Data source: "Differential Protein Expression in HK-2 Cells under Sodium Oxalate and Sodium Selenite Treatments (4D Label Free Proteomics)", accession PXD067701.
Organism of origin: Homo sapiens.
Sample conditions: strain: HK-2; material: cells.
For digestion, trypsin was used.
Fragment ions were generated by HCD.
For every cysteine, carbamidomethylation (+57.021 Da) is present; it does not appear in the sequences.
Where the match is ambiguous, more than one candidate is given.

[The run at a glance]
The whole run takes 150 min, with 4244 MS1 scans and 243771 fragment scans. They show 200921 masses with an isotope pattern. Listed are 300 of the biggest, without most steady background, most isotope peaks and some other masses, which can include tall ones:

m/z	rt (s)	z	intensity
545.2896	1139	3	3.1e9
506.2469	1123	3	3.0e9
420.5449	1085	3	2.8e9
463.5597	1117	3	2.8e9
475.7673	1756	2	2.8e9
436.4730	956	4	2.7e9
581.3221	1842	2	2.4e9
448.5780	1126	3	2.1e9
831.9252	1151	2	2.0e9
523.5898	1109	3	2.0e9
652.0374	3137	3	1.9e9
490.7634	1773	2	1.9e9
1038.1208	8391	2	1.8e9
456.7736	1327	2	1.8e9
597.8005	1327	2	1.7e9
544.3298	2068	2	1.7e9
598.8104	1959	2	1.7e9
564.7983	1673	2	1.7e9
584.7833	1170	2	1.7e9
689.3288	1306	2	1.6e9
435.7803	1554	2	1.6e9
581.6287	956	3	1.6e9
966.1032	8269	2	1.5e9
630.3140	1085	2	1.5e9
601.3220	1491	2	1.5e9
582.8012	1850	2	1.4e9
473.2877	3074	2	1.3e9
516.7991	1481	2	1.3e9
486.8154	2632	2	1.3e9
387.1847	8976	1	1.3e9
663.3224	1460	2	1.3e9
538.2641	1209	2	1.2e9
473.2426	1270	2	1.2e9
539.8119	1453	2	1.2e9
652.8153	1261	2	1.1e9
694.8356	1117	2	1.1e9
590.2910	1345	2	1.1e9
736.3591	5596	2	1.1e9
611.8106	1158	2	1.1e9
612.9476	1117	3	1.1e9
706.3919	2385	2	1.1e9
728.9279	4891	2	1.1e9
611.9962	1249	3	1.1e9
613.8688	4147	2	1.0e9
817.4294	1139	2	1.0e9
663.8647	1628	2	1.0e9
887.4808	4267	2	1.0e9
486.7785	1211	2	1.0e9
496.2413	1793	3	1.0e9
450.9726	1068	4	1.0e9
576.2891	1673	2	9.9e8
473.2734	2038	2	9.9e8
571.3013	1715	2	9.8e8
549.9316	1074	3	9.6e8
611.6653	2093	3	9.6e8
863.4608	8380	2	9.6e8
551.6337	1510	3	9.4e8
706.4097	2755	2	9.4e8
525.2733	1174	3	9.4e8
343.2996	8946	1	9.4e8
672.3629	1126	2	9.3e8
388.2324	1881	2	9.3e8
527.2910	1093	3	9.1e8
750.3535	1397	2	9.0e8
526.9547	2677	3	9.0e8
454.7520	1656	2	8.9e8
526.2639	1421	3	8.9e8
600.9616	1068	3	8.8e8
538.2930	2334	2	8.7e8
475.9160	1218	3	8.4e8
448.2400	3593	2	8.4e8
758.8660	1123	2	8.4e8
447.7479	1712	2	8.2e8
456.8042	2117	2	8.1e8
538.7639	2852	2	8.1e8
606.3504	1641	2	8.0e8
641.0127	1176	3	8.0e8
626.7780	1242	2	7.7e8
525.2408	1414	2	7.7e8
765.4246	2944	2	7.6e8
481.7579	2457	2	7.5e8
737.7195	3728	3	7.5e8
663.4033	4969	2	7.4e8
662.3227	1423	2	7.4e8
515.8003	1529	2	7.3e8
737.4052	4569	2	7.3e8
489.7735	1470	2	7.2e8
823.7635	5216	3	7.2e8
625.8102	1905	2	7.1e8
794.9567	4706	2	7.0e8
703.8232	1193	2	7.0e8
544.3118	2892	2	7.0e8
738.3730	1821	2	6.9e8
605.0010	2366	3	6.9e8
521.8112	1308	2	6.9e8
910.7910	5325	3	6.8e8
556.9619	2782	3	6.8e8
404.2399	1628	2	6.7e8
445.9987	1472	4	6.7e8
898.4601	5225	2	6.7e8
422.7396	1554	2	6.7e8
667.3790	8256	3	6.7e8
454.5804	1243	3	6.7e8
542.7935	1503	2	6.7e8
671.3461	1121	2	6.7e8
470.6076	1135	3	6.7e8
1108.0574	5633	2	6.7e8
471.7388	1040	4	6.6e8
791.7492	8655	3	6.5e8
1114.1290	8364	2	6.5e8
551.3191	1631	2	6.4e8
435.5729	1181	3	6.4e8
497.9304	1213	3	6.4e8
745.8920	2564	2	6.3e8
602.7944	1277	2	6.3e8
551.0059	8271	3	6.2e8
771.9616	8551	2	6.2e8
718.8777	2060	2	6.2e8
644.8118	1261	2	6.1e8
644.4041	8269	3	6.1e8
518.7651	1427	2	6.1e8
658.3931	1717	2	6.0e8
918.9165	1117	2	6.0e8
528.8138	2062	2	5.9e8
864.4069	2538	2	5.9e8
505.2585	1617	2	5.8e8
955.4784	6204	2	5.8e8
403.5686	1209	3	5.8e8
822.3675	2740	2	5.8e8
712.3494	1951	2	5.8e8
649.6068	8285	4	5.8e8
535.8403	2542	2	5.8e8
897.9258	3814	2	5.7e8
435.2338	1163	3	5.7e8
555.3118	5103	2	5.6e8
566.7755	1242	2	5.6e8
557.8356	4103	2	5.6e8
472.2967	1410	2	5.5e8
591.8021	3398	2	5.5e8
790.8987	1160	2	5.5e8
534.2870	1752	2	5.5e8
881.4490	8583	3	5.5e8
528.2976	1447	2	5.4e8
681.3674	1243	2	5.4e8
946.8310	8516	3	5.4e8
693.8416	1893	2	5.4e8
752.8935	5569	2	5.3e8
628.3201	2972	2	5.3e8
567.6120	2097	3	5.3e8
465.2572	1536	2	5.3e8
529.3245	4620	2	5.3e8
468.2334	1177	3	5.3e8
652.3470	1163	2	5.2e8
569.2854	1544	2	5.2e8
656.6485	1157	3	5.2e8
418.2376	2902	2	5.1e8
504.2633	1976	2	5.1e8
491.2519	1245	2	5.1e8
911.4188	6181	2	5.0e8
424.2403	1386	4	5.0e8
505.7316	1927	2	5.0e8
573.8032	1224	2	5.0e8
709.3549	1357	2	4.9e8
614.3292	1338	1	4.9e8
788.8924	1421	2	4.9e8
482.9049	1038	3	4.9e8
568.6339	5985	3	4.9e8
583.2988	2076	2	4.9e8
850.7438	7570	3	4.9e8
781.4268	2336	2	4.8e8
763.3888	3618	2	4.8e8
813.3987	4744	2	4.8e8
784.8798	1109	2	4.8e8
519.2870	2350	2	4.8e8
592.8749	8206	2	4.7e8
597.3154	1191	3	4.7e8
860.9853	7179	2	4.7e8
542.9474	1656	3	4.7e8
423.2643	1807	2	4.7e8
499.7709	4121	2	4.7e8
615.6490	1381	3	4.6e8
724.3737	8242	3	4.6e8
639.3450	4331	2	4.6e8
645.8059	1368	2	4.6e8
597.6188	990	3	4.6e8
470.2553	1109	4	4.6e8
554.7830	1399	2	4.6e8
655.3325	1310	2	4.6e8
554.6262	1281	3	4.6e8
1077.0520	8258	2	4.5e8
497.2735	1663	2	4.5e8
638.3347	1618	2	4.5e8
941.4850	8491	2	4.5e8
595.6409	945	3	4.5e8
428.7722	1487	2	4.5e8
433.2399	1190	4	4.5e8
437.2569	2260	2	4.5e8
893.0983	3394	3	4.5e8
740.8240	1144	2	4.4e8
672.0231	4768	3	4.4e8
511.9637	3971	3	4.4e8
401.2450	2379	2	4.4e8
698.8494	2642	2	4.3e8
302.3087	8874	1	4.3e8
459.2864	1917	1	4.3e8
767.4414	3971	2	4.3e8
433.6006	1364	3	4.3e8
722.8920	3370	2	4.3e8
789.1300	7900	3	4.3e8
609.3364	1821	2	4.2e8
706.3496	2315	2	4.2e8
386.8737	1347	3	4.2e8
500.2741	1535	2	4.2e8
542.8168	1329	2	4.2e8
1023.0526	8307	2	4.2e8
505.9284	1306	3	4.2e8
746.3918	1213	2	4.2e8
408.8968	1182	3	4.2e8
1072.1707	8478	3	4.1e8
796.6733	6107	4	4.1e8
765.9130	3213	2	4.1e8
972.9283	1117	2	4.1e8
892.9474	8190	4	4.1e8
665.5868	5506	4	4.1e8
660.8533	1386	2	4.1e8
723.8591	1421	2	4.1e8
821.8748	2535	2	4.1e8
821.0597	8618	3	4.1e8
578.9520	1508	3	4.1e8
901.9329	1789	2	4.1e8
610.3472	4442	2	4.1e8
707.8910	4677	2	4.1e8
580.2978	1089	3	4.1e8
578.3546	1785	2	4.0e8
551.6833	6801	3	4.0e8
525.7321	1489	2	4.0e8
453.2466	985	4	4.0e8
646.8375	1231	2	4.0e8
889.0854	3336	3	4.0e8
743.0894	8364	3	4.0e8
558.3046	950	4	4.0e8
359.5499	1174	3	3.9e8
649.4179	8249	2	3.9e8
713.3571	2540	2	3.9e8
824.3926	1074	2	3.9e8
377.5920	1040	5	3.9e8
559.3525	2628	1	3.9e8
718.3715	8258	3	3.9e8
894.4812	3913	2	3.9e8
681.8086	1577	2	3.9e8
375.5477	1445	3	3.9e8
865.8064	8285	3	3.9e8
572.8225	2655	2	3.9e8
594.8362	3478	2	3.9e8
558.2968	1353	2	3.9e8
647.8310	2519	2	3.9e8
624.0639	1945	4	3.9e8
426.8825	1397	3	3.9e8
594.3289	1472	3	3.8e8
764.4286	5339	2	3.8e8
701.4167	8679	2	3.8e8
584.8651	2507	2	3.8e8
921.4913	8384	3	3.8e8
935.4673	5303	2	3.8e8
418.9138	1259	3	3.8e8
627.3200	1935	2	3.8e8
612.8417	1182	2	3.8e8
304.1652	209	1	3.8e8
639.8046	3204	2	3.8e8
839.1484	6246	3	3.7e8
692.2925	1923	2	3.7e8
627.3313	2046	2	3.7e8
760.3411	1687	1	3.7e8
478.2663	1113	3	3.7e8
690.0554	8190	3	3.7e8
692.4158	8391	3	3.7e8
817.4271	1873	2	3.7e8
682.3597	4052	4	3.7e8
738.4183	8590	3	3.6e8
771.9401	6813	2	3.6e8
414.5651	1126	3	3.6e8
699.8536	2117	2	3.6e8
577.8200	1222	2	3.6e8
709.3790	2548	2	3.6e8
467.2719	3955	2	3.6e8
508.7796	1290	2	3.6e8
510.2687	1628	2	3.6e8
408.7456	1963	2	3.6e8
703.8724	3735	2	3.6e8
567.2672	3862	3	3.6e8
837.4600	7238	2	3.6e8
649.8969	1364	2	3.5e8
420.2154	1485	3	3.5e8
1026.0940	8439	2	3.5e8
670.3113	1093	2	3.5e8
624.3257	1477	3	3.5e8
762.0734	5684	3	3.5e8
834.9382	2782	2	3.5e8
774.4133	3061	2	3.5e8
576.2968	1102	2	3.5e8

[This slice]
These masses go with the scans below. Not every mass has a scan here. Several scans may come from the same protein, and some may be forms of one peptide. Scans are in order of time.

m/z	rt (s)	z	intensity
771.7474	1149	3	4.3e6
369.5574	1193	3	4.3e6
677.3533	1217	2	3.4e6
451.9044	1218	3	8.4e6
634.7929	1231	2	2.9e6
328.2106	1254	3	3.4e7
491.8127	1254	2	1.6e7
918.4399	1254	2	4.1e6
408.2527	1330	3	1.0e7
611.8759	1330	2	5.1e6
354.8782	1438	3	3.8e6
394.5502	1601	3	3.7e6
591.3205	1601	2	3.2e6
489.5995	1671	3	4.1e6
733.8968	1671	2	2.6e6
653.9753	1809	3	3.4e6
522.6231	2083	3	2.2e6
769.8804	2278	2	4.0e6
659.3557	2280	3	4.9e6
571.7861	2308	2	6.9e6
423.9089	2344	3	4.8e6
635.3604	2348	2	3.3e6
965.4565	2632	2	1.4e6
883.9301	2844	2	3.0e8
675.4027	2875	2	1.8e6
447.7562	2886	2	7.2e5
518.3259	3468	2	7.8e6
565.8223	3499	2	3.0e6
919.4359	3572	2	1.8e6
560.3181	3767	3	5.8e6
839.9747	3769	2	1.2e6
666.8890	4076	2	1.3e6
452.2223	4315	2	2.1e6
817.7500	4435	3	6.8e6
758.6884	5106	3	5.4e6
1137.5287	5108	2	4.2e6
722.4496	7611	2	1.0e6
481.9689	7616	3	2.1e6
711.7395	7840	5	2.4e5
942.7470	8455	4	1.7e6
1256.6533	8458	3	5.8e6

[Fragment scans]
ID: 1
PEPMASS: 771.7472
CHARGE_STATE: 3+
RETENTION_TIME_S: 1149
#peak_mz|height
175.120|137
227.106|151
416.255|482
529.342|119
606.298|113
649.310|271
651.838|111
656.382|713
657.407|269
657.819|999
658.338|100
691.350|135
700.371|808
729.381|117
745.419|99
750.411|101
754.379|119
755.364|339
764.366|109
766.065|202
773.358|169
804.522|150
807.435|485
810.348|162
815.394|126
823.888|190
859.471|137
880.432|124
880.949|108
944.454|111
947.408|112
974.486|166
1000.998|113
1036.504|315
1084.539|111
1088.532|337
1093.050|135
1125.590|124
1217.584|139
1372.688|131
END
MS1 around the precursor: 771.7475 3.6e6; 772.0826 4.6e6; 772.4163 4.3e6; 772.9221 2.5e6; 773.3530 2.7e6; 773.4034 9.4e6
Peak annotations: 700.371 is y6, 815.394 is y7, 649.310 is y11++, 755.364 is y13++, 823.888 is y14++, 880.432 is y15++, 944.454 is y16++, 1000.998 is y17++, 1036.504 is y18++, 691.350 is y18+++, 1093.050 is y19++, 804.522 is b7, 807.435 is b14++, 1084.539 is y19-NH3++, 766.065 is p-NH3+++
Suggested sequence: KLALQLHPDRNPDDPQAQEK (prob. 0.99)
From: DnaJ homolog subfamily B member 11 (DNAJB11, Q9UBS4)

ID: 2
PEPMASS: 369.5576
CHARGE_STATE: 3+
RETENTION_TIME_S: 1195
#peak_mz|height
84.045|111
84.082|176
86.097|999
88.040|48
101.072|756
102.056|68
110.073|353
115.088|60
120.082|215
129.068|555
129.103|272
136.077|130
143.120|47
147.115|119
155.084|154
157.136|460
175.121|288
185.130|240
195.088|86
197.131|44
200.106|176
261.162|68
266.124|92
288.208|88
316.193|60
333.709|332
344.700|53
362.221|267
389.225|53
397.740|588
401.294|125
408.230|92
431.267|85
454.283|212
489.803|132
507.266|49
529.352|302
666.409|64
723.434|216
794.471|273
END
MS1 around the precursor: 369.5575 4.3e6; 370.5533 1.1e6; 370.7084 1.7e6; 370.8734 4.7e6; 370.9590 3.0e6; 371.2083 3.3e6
Peak annotations: 175.121 is y1, 288.208 is y2, 401.294 is y3, 529.352 is y4, 666.409 is y5, 333.709 is y5++, 723.434 is y6, 362.221 is y6++, 794.471 is y7, 397.740 is y7++, 454.283 is y8++, 489.803 is y9++, 129.068 is b2, 200.106 is b3, 389.225 is y7-NH3++, 101.072 is a2, 157.136 is int AL-CO, 185.130 is int AL, 195.088 is int GH, 84.045 is Q-NH3 immonium, 86.097 is L/I immonium, 110.073 is H immonium
Suggested sequence: GAALAGHQLIR (prob. 0.99)
From: DNA-dependent protein kinase catalytic subunit (PRKDC, P78527)

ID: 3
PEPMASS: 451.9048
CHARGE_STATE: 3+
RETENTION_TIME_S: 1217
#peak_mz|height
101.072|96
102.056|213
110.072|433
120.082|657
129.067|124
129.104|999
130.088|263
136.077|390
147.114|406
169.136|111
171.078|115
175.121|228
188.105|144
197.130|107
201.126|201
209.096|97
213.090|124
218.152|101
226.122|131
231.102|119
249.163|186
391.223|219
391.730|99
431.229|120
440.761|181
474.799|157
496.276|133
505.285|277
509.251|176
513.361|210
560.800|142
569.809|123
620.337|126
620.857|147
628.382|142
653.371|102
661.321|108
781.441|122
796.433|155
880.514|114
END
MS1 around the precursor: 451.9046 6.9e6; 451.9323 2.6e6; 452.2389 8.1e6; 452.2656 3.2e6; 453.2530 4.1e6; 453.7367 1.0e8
Peak annotations: 147.114 is y1, 218.152 is y2, 781.441 is y6, 391.223 is y6++, 880.514 is y7, 440.761 is y7++, 505.285 is y8++, 569.809 is y9++, 620.337 is y10++, 129.104 is y1-H2O, 130.088 is y1-NH3, 201.126 is y2-NH3, 496.276 is y8-H2O++, 560.800 is y9-H2O++, 188.105 is a2, 213.090 is int TE-H2O, 231.102 is int TE, 102.056 is E immonium, 120.082 is F immonium, 136.077 is Y immonium
Suggested sequence: NTEEVFRPYAK (prob. 0.99)
From: DNA-dependent protein kinase catalytic subunit (PRKDC, P78527)

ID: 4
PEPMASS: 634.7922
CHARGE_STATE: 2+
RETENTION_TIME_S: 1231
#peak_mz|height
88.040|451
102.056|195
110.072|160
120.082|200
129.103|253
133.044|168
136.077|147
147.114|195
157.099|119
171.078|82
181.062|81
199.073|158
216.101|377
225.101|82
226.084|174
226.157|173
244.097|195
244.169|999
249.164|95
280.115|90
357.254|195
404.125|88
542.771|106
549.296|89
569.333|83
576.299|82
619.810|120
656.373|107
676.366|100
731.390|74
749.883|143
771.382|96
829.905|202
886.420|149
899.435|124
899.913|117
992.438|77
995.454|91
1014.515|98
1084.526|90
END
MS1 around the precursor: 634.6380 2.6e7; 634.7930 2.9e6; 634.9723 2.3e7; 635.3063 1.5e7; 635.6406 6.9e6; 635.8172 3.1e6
Peak annotations: 576.299 is b5, 249.164 is a2, 88.040 is D immonium, 102.056 is E immonium, 133.044 is C(cam) immonium, 136.077 is Y immonium
Suggested sequence: YLAEVACGDDR (prob. 0.30)
From: 14-3-3 protein theta (YWHAQ, P27348), if the peptide is right
Probable second peptide in the scan: NECFLSHKDDSPDLPK (3+), giving 147.114 is y1, 404.125 is b3, 569.333 is y5, 886.420 is y8, 1014.515 is y9

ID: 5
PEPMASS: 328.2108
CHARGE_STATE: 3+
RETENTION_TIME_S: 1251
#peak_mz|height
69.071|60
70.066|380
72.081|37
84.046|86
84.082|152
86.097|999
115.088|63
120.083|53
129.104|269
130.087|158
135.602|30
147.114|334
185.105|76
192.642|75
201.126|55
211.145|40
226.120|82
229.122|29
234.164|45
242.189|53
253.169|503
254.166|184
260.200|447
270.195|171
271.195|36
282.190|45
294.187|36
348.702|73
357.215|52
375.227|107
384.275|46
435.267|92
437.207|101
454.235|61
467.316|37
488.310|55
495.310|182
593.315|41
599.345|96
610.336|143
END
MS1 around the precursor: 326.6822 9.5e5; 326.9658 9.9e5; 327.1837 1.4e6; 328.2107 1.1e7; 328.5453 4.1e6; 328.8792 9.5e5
Peak annotations: 147.114 is y1, 260.200 is y2, 375.227 is y3, 488.310 is y4, 357.215 is y6++, 435.267 is y7++, 270.195 is b2, 135.602 is b2++, 495.310 is b4, 129.104 is y1-H2O, 130.087 is y1-NH3, 242.189 is y2-H2O, 599.345 is y5-NH3, 348.702 is y6-NH3++, 253.169 is b2-NH3, 467.316 is a4, 201.126 is int ID-CO, 226.120 is int PQ, 229.122 is int ID, 254.166 is int RP, 454.235 is int PQID, 70.066 is P immonium, 84.046 is Q-NH3 immonium, 84.082 is K-NH3 immonium, 86.097 is L/I immonium
Suggested sequence: IRPQIDLK (prob. 0.99)
From: DNA-dependent protein kinase catalytic subunit (PRKDC, P78527)

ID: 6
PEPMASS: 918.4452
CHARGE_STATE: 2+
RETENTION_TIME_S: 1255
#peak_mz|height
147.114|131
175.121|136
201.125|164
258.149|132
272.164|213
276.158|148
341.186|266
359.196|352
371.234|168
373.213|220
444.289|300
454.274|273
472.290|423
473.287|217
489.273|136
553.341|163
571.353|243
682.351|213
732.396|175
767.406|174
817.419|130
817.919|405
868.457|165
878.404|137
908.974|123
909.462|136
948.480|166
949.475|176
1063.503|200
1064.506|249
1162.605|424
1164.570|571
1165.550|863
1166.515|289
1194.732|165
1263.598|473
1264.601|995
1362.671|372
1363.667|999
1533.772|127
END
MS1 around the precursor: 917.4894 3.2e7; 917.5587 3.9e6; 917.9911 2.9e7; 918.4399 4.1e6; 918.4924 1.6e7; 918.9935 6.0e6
Peak annotations: 147.114 is y1, 276.158 is y2, 371.234 is b3, 817.419 is b7, 258.149 is y2-H2O
Suggested sequence: KLEVAM[Oxidation]EEEGLADEEK (prob. 0.90)
From: Serine/threonine-protein kinase 38-like (STK38L, Q9Y2H1)

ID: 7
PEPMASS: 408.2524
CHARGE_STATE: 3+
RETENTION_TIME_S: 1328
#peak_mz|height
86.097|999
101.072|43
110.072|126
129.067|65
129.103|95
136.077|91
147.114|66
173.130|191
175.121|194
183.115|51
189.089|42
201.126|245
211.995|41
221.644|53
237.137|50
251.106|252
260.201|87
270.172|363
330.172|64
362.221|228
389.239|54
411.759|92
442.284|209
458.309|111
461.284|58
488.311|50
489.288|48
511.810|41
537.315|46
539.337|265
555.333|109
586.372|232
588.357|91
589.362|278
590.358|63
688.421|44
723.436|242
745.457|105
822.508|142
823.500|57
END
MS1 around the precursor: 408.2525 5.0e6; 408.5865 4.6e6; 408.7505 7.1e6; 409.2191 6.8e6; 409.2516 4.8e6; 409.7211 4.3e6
Peak annotations: 175.121 is y1, 458.309 is y4, 586.372 is y5, 723.436 is y6, 362.221 is y6++, 822.508 is y7, 411.759 is y7++, 461.284 is y8++, 511.810 is y9++, 555.333 is y10++, 201.126 is b2, 183.115 is b2-H2O, 173.130 is a2, 189.089 is int ST, 237.137 is int VH, 86.097 is L/I immonium, 101.072 is Q immonium, 110.072 is H immonium
Suggested sequence: ISTVVHQGLIR (prob. 0.99)
From: DNA-dependent protein kinase catalytic subunit (PRKDC, P78527)

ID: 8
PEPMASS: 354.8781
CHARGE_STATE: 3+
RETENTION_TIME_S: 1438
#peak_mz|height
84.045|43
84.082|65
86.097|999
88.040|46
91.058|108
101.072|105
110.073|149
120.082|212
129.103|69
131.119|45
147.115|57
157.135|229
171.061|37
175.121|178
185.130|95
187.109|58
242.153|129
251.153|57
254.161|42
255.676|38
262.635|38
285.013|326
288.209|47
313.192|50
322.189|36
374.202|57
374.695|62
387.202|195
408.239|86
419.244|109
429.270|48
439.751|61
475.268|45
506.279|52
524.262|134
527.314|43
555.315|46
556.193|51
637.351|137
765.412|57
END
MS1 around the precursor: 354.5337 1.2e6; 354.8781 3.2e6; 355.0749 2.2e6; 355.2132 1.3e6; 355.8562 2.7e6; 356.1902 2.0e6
Peak annotations: 175.121 is y1, 387.202 is y3, 524.262 is y4, 262.635 is y4++, 637.351 is y5, 765.412 is y6, 439.751 is y7++, 475.268 is y8++, 185.130 is b2, 374.202 is y6-H2O++, 374.695 is y6-NH3++, 157.135 is a2, 242.153 is int LQ, 251.153 is int LH, 313.192 is int ALQ, 84.045 is Q-NH3 immonium, 86.097 is L/I immonium, 88.040 is D immonium, 101.072 is Q immonium, 110.073 is H immonium
Suggested sequence: LALQLHPDR (prob. 0.99)
From: DnaJ homolog subfamily B member 11 (DNAJB11, Q9UBS4)

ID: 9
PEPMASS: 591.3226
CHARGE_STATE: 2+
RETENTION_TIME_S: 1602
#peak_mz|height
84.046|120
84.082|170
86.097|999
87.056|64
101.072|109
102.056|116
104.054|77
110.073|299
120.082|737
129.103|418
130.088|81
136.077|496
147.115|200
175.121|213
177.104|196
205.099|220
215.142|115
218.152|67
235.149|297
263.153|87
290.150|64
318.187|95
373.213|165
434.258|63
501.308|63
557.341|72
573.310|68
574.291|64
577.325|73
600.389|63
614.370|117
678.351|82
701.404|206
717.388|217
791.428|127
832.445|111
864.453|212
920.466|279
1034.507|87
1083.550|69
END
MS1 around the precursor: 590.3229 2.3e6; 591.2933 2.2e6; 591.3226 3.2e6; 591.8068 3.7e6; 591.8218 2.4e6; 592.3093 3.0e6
Peak annotations: 147.115 is y1, 373.213 is y3, 501.308 is y4, 717.388 is y6, 864.453 is y7, 205.099 is b2, 318.187 is b3, 129.103 is y1-H2O, 130.088 is y1-NH3, 791.428 is b7-H2O, 177.104 is a2, 84.046 is E-H2O immonium, 84.082 is K-NH3 immonium, 86.097 is L/I immonium, 102.056 is E immonium, 120.082 is F immonium
Suggested sequence: GFLFSEKPEK (prob. 0.99)
From: DNA-dependent protein kinase catalytic subunit (PRKDC, P78527)

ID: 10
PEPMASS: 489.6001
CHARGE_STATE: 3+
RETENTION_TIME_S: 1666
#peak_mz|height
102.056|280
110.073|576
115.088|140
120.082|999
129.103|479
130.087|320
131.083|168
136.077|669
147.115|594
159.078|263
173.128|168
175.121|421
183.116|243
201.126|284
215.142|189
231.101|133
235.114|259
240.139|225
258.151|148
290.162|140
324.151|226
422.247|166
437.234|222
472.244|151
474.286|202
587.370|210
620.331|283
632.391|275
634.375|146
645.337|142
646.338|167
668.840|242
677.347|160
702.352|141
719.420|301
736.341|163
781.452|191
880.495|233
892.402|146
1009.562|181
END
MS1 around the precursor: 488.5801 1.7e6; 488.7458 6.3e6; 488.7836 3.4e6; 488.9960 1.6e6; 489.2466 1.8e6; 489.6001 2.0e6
Against scan 3, the neutral mass is about 113.09 Da heavier. The peaks in common include that scan's y1, y6 and y10++.
Peak annotations: 147.115 is y1, 634.375 is y5, 781.452 is y6, 1009.562 is y8, 620.331 is y10++, 677.347 is y11++, 129.103 is y1-H2O, 130.087 is y1-NH3, 201.126 is y2-NH3, 668.840 is y11-NH3++, 102.056 is E immonium, 120.082 is F immonium, 136.077 is Y immonium
Suggested sequence: INTEEVFRPYAK (prob. 0.99)
From: DNA-dependent protein kinase catalytic subunit (PRKDC, P78527)

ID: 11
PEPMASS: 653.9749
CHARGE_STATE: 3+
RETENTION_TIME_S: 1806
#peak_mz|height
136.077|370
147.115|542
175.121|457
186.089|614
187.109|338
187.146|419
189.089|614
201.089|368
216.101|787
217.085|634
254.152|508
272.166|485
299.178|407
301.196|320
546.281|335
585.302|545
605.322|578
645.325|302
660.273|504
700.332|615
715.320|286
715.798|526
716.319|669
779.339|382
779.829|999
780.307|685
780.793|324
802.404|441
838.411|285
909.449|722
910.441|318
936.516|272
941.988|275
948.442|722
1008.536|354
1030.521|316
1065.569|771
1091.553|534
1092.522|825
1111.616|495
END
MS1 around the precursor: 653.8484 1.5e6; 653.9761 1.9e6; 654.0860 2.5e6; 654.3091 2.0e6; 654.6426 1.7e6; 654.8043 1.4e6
Peak annotations: 175.121 is y1, 585.302 is y4, 700.332 is y5, 660.273 is y10++, 272.166 is b3, 715.798 is y11-NH3++, 779.339 is y12-H2O++, 779.829 is y12-NH3++, 254.152 is b3-H2O
Suggested sequence: LGTIQQCCDAIDHLCR (prob. 0.85)
From: DNA-dependent protein kinase catalytic subunit (PRKDC, P78527)

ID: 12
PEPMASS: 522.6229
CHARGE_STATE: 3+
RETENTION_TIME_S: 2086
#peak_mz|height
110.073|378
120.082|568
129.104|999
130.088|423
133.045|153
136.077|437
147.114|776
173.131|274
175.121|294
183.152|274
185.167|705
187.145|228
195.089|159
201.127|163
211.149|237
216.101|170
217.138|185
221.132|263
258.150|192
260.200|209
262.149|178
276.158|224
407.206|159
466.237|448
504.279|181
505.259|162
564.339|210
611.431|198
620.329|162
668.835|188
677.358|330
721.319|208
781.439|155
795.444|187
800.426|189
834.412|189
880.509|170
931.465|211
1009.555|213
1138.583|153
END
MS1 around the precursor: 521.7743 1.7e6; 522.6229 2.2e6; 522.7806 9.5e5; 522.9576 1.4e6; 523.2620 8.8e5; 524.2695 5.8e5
Compared with scan 10, this peptide measures about 99.07 Da heavier. Recurring here: that scan's y1, y6, y8, y10++ and y11++.
Peak annotations: 147.114 is y1, 781.439 is y6, 880.509 is y7, 1009.555 is y8, 1138.583 is y9, 620.329 is y10++, 677.358 is y11++, 129.104 is y1-H2O, 130.088 is y1-NH3, 201.127 is y2-NH3, 668.835 is y11-NH3++, 185.167 is a2, 120.082 is F immonium, 136.077 is Y immonium
Suggested sequence: VINTEEVFRPYAK (prob. 0.99)
From: DNA-dependent protein kinase catalytic subunit (PRKDC, P78527)

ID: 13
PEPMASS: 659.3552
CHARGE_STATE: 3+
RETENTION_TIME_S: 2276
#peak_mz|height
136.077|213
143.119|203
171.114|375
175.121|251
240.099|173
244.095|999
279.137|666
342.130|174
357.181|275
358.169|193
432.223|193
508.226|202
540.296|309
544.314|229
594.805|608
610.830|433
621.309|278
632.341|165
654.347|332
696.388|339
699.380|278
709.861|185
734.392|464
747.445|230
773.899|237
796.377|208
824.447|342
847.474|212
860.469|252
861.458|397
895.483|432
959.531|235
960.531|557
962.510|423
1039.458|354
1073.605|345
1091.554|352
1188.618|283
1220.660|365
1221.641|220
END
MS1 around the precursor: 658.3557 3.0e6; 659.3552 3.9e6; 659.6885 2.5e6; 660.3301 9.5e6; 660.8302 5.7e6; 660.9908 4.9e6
Peak annotations: 175.121 is y1, 540.296 is y4, 696.388 is y6, 824.447 is y7, 895.483 is y8, 1220.660 is y11, 610.830 is y11++, 654.347 is y12++, 171.114 is b2, 709.861 is y13-NH3++, 773.899 is y14-NH3++, 143.119 is a2
Suggested sequence: VALEQQSPDIAQGVHLDR (prob. 0.90)
From: S-adenosylmethionine synthase isoform type-2 (MAT2A, P31153)

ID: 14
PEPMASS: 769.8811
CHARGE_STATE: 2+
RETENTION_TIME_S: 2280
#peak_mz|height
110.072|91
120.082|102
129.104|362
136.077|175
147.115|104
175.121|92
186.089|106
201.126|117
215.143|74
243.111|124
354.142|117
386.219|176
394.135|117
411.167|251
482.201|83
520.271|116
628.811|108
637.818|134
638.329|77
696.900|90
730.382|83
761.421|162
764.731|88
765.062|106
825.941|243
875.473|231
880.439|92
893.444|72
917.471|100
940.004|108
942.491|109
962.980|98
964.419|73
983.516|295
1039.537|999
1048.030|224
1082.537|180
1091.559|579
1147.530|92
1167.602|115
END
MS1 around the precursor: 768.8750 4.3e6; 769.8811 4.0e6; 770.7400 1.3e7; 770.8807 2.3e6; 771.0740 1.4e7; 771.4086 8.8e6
Peak annotations: 147.115 is y1, 942.491 is y7, 1039.537 is y8, 520.271 is y8++, 1167.602 is y10, 129.104 is y1-H2O, 354.142 is b4-H2O, 411.167 is b5-H2O, 482.201 is b6-H2O, 243.111 is int GGQ, 136.077 is Y immonium
Suggested sequence: EGGQGAPPMYQLYK (prob. 0.90)
From: DNA-dependent protein kinase catalytic subunit (PRKDC, P78527)

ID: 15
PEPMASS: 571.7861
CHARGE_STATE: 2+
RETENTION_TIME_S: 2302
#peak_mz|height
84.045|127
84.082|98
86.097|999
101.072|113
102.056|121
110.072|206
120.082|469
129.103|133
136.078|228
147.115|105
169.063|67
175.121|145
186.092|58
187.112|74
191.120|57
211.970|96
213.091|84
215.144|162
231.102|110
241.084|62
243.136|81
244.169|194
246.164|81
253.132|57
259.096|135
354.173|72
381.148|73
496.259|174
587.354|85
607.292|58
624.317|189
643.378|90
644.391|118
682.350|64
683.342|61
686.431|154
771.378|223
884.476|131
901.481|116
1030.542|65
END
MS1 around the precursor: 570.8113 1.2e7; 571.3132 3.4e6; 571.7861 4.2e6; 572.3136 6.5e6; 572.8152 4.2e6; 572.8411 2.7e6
Peak annotations: 175.121 is y1, 496.259 is y4, 624.317 is y5, 771.378 is y6, 884.476 is y7, 259.096 is b2, 607.292 is y5-NH3, 241.084 is b2-H2O, 354.173 is b3-H2O, 102.056 is a1, 231.102 is a2, 215.144 is int EL-CO, 243.136 is int EL, 84.045 is E-H2O immonium, 86.097 is L/I immonium, 101.072 is Q immonium, 120.082 is F immonium
Suggested sequence: EELFQSSFR (prob. 0.99)
From: DNA-dependent protein kinase catalytic subunit (PRKDC, P78527)

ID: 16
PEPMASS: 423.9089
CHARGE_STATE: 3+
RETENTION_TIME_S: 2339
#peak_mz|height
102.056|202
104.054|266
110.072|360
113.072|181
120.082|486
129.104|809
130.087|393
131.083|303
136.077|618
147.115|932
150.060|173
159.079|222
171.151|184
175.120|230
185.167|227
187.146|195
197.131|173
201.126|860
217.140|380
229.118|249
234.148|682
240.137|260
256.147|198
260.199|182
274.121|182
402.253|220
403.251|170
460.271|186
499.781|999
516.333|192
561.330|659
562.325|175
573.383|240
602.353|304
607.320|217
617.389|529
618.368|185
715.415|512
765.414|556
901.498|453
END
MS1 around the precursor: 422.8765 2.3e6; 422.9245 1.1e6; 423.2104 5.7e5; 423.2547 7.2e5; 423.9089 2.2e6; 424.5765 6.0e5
Peak annotations: 147.115 is y1, 234.148 is y2, 715.415 is y6, 901.498 is y7, 499.781 is y8++, 159.079 is b2, 129.104 is y1-H2O, 130.087 is y1-NH3, 131.083 is a2, 765.414 is int PWLRPD
Suggested sequence: GTLPWLRPDSK (prob. 0.99)
From: S-adenosylmethionine synthase isoform type-2 (MAT2A, P31153)

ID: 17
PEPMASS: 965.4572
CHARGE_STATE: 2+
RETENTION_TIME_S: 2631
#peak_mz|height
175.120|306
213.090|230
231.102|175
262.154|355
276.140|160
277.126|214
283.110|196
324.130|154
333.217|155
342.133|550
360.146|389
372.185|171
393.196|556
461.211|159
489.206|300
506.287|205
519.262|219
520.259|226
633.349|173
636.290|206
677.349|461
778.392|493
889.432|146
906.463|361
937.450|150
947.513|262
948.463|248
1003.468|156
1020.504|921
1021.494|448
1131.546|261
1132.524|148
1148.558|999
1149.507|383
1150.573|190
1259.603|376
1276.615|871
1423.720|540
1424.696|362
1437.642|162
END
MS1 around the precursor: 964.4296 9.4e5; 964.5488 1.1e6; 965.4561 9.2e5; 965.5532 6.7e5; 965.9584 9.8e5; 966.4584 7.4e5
Peak annotations: 175.120 is y1, 262.154 is y2, 393.196 is y3, 506.287 is y4, 677.349 is y6, 778.392 is y7, 906.463 is y8, 1020.504 is y9, 1148.558 is y10, 1276.615 is y11, 231.102 is b2, 360.146 is b3, 889.432 is y8-NH3, 1003.468 is y9-NH3, 1131.546 is y10-NH3, 1259.603 is y11-NH3, 213.090 is b2-H2O, 342.133 is b3-H2O, 489.206 is b4-H2O
Suggested sequence: ETEFFQQNQTGNIMSR (prob. 0.99)
From: Antigen peptide transporter 1 (TAP1, Q03518)

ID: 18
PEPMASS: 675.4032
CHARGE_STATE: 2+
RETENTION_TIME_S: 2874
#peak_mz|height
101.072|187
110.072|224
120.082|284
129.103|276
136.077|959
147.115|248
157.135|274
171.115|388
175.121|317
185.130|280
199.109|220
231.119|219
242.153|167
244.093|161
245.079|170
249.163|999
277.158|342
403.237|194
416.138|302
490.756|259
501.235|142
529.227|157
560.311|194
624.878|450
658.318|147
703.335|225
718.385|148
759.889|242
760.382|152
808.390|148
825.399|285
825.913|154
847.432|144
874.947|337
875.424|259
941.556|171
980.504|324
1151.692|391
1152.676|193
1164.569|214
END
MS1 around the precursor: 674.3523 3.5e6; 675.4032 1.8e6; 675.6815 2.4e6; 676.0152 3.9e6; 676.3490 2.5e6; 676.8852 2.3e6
Peak annotations: 147.115 is y1, 941.556 is y9, 1151.692 is y11, 624.878 is y12++, 199.109 is b2, 129.103 is y1-H2O, 171.115 is a2, 101.072 is Q immonium
Suggested sequence: TPPLGQTPQLGLK (prob. 0.75)
From: Eukaryotic translation initiation factor 4 gamma 2 (EIF4G2, P78344), if the peptide is right

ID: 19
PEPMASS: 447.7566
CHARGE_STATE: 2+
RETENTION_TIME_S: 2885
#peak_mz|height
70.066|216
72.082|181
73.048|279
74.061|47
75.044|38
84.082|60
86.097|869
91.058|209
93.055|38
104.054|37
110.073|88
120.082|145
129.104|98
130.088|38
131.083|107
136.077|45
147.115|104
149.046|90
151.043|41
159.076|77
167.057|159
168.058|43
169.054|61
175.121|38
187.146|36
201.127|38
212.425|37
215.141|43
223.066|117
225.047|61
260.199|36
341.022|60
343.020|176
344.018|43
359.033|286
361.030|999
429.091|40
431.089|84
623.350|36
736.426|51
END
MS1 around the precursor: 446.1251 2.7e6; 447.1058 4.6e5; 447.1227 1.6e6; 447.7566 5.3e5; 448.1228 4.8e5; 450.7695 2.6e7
Peak annotations: 147.115 is y1, 260.199 is y2, 623.350 is y5, 736.426 is y6, 159.076 is b2, 129.104 is y1-H2O, 130.088 is y1-NH3, 131.083 is a2, 84.082 is K-NH3 immonium, 86.097 is L/I immonium, 120.082 is F immonium
Suggested sequence: SALESFLK (prob. 0.55)
From: DNA-dependent protein kinase catalytic subunit (PRKDC, P78527), if the peptide is right

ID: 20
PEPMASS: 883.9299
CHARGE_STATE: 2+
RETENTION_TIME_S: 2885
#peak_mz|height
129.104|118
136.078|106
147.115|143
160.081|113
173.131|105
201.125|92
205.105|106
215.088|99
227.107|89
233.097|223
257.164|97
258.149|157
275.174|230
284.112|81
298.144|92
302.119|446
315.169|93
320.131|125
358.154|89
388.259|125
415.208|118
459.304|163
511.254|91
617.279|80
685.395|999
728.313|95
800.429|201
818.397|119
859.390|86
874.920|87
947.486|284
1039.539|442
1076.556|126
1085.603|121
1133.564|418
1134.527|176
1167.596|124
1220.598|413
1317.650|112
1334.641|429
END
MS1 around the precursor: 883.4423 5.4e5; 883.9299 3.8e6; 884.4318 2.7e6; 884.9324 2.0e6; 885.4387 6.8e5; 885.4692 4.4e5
Against scan 14, this peptide measures about 228.10 Da heavier. The peaks in common include that scan's y1, y8 and y10.
Peak annotations: 147.115 is y1, 1039.539 is y8, 1167.596 is y10, 818.397 is y15++, 728.313 is b8, 129.104 is y1-H2O, 874.920 is p-H2O++, 136.078 is Y immonium
Suggested sequence: MPEGGQGAPPMYQLYK (prob. 0.80)
From: DNA-dependent protein kinase catalytic subunit (PRKDC, P78527), if the peptide is right

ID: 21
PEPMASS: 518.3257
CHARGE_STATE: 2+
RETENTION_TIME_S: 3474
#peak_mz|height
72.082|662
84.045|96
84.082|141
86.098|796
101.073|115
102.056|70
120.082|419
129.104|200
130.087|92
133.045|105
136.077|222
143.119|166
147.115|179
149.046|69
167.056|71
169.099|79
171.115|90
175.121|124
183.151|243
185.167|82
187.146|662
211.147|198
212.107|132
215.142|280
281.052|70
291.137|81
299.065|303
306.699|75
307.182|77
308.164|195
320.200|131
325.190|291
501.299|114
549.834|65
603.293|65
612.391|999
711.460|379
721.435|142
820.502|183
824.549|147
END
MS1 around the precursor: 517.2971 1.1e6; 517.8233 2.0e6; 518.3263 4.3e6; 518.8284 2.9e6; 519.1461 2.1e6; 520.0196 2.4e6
Peak annotations: 175.121 is y1, 612.391 is y5, 306.699 is y5++, 711.460 is y6, 824.549 is y7, 212.107 is b2, 325.190 is b3, 307.182 is b3-H2O, 308.164 is b3-NH3, 183.151 is int PI-CO, 211.147 is int PI, 72.082 is V immonium, 86.098 is L/I immonium
Suggested sequence: NPIVPLNIR (prob. 0.98)
From: DNA-dependent protein kinase catalytic subunit (PRKDC, P78527)

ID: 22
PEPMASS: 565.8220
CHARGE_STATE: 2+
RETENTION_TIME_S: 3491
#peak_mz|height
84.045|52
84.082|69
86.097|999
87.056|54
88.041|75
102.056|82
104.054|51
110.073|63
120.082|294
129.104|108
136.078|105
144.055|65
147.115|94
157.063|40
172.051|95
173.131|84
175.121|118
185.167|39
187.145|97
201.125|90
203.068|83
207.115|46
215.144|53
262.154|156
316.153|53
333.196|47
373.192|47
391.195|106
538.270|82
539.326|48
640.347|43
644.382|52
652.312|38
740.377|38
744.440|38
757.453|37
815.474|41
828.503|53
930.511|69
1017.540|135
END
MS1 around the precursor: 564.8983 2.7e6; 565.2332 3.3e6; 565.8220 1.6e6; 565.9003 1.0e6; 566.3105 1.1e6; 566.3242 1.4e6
Peak annotations: 147.115 is y1, 333.196 is y2, 815.474 is y6, 930.511 is y7, 1017.540 is y8, 201.125 is b2, 316.153 is b3, 129.104 is y1-H2O, 173.131 is a2, 203.068 is int SD, 84.045 is Q-NH3 immonium, 84.082 is K-NH3 immonium, 86.097 is L/I immonium, 88.041 is D immonium
Suggested sequence: ISDLQQLWK (prob. 0.98)
From: Signal recognition particle subunit SRP72 (SRP72, O76094)

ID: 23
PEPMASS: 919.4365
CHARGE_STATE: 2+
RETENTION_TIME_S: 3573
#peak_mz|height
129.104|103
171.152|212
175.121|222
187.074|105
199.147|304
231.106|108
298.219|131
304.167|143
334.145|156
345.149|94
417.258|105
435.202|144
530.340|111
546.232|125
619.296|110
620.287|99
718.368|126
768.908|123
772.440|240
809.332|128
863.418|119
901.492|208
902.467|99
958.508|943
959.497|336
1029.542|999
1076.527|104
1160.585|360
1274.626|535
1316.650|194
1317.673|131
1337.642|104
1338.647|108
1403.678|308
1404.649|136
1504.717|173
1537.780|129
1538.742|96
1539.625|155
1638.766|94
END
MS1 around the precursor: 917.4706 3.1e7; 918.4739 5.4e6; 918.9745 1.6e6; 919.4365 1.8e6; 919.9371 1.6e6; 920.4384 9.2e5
Peak annotations: 175.121 is y1, 304.167 is y2, 417.258 is y3, 530.340 is y4, 772.440 is y6, 901.492 is y7, 958.508 is y8, 1029.542 is y9, 1160.585 is y10, 1274.626 is y11, 1403.678 is y12, 1504.717 is y13, 187.074 is b2, 334.145 is b3, 809.332 is b7, 546.232 is b5-H2O
Suggested sequence: DAFTENMAGENQLLER (prob. 0.99)
From: DNA-dependent protein kinase catalytic subunit (PRKDC, P78527)

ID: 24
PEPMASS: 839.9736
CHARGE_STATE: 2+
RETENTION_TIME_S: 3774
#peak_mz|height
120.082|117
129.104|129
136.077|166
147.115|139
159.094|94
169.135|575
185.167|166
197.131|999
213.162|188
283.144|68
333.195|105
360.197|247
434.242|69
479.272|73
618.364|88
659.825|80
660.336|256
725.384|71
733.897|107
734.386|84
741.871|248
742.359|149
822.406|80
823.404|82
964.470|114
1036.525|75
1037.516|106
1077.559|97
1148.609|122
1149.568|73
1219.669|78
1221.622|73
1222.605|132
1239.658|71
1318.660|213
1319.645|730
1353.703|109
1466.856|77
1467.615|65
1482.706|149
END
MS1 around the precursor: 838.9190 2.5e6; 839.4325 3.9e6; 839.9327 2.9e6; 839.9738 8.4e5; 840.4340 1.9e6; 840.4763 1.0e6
Peak annotations: 147.115 is y1, 1239.658 is y10, 1353.703 is y11, 733.897 is y12++, 213.162 is b2, 129.104 is y1-H2O, 725.384 is y12-NH3++, 185.167 is a2, 120.082 is F immonium, 136.077 is Y immonium
Suggested sequence: LVINTEEVFRPYAK (prob. 0.90)
From: DNA-dependent protein kinase catalytic subunit (PRKDC, P78527)

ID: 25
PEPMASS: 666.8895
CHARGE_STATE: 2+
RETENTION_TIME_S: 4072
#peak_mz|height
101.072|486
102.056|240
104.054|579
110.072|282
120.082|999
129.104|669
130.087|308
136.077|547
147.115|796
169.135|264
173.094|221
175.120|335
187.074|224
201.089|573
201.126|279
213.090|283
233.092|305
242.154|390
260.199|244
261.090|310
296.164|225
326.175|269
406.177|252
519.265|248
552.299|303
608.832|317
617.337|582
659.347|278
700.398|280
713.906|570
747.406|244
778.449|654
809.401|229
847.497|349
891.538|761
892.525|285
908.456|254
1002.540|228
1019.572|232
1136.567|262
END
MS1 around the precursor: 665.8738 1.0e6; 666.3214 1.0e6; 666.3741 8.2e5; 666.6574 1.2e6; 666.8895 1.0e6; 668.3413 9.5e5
Peak annotations: 147.115 is y1, 260.199 is y2, 778.449 is y6, 891.538 is y7, 201.089 is b2, 129.104 is y1-H2O, 130.087 is y1-NH3, 296.164 is b3-H2O, 102.056 is a1, 173.094 is a2, 406.177 is int YNQ, 101.072 is Q immonium, 136.077 is Y immonium
Suggested sequence: EALQLYNQIIK (prob. 0.99)
From: Signal recognition particle subunit SRP72 (SRP72, O76094)

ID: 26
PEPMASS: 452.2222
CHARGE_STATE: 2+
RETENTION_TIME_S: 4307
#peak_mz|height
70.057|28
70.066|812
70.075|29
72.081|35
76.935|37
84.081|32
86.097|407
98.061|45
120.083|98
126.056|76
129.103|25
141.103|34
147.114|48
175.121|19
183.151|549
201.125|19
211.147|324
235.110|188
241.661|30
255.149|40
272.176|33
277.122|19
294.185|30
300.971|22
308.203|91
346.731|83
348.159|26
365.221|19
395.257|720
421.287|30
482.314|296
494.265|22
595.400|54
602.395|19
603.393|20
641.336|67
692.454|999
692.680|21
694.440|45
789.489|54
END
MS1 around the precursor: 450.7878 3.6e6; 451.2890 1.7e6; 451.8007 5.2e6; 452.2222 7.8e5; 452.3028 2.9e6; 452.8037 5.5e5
Peak annotations: 147.114 is y1, 294.185 is y2, 365.221 is y3, 494.265 is y4, 641.336 is y5, 129.103 is y1-H2O, 235.110 is a2, 84.081 is K-NH3 immonium, 120.083 is F immonium
Suggested sequence: DFFEAFK (prob. 0.85)
From: COP9 signalosome complex subunit 2 (COPS2, P61201)

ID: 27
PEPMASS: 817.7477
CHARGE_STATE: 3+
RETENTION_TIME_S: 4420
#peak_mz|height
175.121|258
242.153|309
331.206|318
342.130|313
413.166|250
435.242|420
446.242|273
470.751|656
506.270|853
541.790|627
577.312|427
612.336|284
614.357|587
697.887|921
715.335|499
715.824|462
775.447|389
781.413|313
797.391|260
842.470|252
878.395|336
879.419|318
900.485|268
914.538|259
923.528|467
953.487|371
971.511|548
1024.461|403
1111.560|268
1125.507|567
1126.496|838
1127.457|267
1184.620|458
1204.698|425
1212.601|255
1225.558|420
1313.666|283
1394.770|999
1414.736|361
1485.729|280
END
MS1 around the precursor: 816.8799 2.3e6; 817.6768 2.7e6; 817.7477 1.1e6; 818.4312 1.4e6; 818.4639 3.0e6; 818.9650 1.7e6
Peak annotations: 175.121 is y1, 331.206 is y3, 446.242 is y4
Suggested sequence: LTETVVTEYLNSGNANEAVN[Deamidated]GVR (prob. 0.25) or FAVWAPADLRVVDCSCRLCR (prob. 0.20)
Different peptides fit this precursor.
From: Eukaryotic translation initiation factor 4 gamma 2 (EIF4G2, P78344), if the peptide is right

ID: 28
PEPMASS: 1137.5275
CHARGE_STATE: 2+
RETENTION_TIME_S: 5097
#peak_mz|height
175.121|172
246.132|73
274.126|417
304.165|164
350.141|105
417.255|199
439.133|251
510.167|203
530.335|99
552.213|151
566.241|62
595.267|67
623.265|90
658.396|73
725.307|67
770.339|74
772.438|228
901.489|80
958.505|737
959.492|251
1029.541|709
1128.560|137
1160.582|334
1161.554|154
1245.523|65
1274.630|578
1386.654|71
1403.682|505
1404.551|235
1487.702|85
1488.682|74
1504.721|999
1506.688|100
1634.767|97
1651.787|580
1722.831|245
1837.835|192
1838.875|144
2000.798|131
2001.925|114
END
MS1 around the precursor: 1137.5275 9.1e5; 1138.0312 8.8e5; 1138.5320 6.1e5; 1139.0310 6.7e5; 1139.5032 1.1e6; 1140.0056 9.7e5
Relative to scan 23, this peptide measures about 436.18 Da heavier. The peaks in common include that scan's y6, y7, y8, y9, y10, y11, y12 and y13. Moved by the same mass: scan 23's b2 to 623.265 (b5 here).
Peak annotations: 175.121 is y1, 304.165 is y2, 417.255 is y3, 530.335 is y4, 658.396 is y5, 772.438 is y6, 901.489 is y7, 958.505 is y8, 1029.541 is y9, 1160.582 is y10, 1274.630 is y11, 1403.682 is y12, 1504.721 is y13, 1651.787 is y14, 1722.831 is y15, 1837.835 is y16, 274.126 is b2, 552.213 is b4, 623.265 is b5, 1386.654 is y12-NH3, 1487.702 is y13-NH3, 1634.767 is y14-NH3, 246.132 is a2, 350.141 is int YDA, 439.133 is int CYD, 510.167 is int CYDA
Suggested sequence: LCYDAFTENMAGENQLLER (prob. 0.99)
From: DNA-dependent protein kinase catalytic subunit (PRKDC, P78527)

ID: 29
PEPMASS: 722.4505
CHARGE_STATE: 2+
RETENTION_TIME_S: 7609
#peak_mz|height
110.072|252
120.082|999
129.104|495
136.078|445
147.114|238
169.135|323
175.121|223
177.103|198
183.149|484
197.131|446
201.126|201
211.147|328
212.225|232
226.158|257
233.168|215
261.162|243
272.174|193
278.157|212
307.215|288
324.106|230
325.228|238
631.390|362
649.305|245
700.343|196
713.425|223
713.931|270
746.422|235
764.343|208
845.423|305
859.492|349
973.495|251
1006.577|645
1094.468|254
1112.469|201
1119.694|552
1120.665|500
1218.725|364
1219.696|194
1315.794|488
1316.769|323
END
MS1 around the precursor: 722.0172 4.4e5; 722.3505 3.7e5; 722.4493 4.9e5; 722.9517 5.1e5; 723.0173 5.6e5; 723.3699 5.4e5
Peak annotations: 175.121 is y1, 272.174 is y2, 631.390 is y5, 746.422 is y6, 859.492 is y7, 1006.577 is y8, 1218.725 is y10, 1315.794 is y11, 226.158 is b2, 325.228 is b3, 307.215 is b3-H2O, 713.425 is p-H2O++, 713.931 is p-NH3++, 120.082 is F immonium
Suggested sequence: KPVIFLDVFLPR (prob. 0.99)
From: DNA-dependent protein kinase catalytic subunit (PRKDC, P78527)

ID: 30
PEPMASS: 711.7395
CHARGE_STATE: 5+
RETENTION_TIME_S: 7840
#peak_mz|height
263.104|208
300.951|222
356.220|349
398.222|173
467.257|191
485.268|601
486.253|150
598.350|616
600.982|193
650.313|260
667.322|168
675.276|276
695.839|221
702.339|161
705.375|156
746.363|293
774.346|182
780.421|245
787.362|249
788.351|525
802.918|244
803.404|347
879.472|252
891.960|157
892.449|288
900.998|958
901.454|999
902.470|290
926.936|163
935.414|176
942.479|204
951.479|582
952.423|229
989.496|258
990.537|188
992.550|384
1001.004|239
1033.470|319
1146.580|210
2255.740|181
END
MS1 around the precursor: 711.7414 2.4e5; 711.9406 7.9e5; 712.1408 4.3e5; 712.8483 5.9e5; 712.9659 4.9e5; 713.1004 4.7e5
Peak annotations: 398.222 is y3, 650.313 is y5, 787.362 is y6, 695.839 is y11++, 746.363 is y12++, 802.918 is y13++, 600.982 is y15+++, 951.479 is y16++, 675.276 is b5, 788.351 is b6, 935.414 is b7, 891.960 is y15-H2O++, 892.449 is y15-NH3++, 942.479 is y16-H2O++
Suggested sequence: AEWCQIFDGTDACVTPVLTFEEVVHHDHNK (prob. 0.90)
From: Alpha-methylacyl-CoA racemase (AMACR, Q9UHK6)

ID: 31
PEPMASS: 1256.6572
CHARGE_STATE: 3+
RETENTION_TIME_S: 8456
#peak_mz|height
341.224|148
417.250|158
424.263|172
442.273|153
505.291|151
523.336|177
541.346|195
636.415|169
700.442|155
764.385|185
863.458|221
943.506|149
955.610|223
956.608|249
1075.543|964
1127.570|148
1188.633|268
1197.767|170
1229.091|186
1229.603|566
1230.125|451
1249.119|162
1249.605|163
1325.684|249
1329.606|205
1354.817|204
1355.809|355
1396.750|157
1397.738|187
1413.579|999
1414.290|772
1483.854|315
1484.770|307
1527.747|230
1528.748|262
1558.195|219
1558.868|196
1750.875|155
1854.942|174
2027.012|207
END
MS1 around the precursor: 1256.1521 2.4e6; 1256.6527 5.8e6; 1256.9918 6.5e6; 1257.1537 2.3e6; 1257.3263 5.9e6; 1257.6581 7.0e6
Peak annotations: 505.291 is y4, 764.385 is y6, 863.458 is y7, 1075.543 is y9, 1188.633 is y10, 1325.684 is y11, 1396.750 is y12, 1527.747 is y13, 1229.091 is y22++, 541.346 is b5, 943.506 is b8, 523.336 is b5-H2O, 636.415 is b6-H2O, 341.224 is int LVQ, 442.273 is int LVQT, 1528.748 is y13 M+1
Suggested sequence: VLVQTLCEPASIGFNIGDVQVMAHLPDVCVNLMK (prob. 0.60)
From: DNA-dependent protein kinase catalytic subunit (PRKDC, P78527), if the peptide is right
Probable second peptide in the scan: YCTFNDDIQGTAAVALAGLLAAQK (2+), giving 417.250 is y4, 700.442 is y7, 955.610 is y10, 1354.817 is y15

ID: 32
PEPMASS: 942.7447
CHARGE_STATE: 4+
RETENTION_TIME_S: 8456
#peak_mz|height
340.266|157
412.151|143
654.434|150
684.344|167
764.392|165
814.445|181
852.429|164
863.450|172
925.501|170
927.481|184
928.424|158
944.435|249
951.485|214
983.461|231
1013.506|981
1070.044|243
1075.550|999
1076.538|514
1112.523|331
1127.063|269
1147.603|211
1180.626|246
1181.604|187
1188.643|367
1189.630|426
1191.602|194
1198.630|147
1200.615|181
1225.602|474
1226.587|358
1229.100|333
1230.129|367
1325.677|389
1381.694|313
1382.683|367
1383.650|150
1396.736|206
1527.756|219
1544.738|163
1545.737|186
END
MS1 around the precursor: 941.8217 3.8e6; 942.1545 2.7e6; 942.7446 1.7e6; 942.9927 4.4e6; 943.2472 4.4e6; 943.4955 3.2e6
Peak annotations: 764.392 is y6, 863.450 is y7, 1075.550 is y9, 1325.677 is y11, 1396.736 is y12, 1527.756 is y13, 927.481 is y16++, 1013.506 is y18++, 1070.044 is y19++, 1127.063 is y20++, 1200.615 is y21++, 1229.100 is y22++, 1076.538 is y29+++, 654.434 is b6, 814.445 is b7, 1198.630 is b11, 1191.602 is y21-H2O++, 925.501 is b8-H2O, 1180.626 is b11-H2O, 1181.604 is b11-NH3
Suggested sequence: VLVQTLCEPASIGFNIGDVQVMAHLPDVCVNLMK (prob. 0.90)
From: DNA-dependent protein kinase catalytic subunit (PRKDC, P78527)

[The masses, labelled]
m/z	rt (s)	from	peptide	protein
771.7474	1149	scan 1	KLALQLHPDRNPDDPQAQEK	DNAJB11
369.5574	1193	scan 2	GAALAGHQLIR	PRKDC
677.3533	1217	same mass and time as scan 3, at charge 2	NTEEVFRPYAK	PRKDC
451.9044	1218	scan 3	NTEEVFRPYAK	PRKDC
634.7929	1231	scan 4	YLAEVACGDDR (only a guess)	YWHAQ, if the peptide is right
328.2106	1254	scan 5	IRPQIDLK	PRKDC
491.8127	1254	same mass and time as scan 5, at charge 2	IRPQIDLK	PRKDC
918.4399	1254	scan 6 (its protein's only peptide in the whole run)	KLEVAM[Oxidation]EEEGLADEEK	STK38L (rests on one peptide)
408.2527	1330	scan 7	ISTVVHQGLIR	PRKDC
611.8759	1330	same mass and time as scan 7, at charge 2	ISTVVHQGLIR	PRKDC
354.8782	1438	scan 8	LALQLHPDR	DNAJB11
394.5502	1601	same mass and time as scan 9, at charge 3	GFLFSEKPEK	PRKDC
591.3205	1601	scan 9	GFLFSEKPEK	PRKDC
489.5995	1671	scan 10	INTEEVFRPYAK	PRKDC
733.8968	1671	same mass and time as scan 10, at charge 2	INTEEVFRPYAK	PRKDC
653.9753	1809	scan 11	LGTIQQCCDAIDHLCR	PRKDC
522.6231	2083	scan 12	VINTEEVFRPYAK	PRKDC
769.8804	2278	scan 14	EGGQGAPPMYQLYK	PRKDC
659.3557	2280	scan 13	VALEQQSPDIAQGVHLDR	MAT2A
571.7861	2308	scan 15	EELFQSSFR	PRKDC
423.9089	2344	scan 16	GTLPWLRPDSK	MAT2A
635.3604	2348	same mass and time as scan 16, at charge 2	GTLPWLRPDSK	MAT2A
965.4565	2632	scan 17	ETEFFQQNQTGNIMSR	TAP1
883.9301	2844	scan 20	MPEGGQGAPPMYQLYK (uncertain)	PRKDC, if the peptide is right
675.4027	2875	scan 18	TPPLGQTPQLGLK (uncertain)	EIF4G2, if the peptide is right
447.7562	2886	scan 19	SALESFLK (uncertain)	PRKDC, if the peptide is right
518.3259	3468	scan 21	NPIVPLNIR	PRKDC
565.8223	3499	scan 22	ISDLQQLWK	SRP72
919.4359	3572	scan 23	DAFTENMAGENQLLER	PRKDC
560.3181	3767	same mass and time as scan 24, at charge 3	LVINTEEVFRPYAK	PRKDC
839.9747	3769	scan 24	LVINTEEVFRPYAK	PRKDC
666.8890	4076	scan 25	EALQLYNQIIK	SRP72
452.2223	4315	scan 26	DFFEAFK	COPS2
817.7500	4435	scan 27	LTETVVTEYLNSGNANEAVN[Deamidated]GVR (only a guess)	EIF4G2, if the peptide is right
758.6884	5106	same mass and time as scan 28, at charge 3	LCYDAFTENMAGENQLLER	PRKDC
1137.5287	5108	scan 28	LCYDAFTENMAGENQLLER	PRKDC
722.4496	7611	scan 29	KPVIFLDVFLPR	PRKDC
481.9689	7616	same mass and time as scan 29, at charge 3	KPVIFLDVFLPR	PRKDC
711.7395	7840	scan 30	AEWCQIFDGTDACVTPVLTFEEVVHHDHNK	AMACR
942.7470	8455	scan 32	VLVQTLCEPASIGFNIGDVQVMAHLPDVCVNLMK	PRKDC
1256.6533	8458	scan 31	VLVQTLCEPASIGFNIGDVQVMAHLPDVCVNLMK (uncertain)	PRKDC, if the peptide is right

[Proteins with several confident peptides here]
- Scans 1 and 8: 2 peptides of DnaJ homolog subfamily B member 11 (DNAJB11, Q9UBS4). These scans cover residues 47-66 of its 358 residues.
- Scans 2, 3, 5, 7, 9, 10, 11, 12, 14, 15, 21, 23, 24, 28, 29 and 32: 16 peptides of DNA-dependent protein kinase catalytic subunit (PRKDC, P78527). These scans cover residues 26-36, 256-263, 479-489, 902-913, 950-963, 1121-1136, 1371-1404, 1775-1783, 1918-1936, 1964-1973, 2135-2143 and 2149-2162 of its 4128 residues. Scans 19, 20 and 31 may belong here too.
- Scans 13 and 16: 2 peptides of S-adenosylmethionine synthase isoform type-2 (MAT2A, P31153). These scans cover residues 108-125 and 171-181 of its 395 residues.
- Scans 22 and 25: 2 peptides of Signal recognition particle subunit SRP72 (SRP72, O76094). These scans cover residues 244-254 and 467-475 of its 671 residues.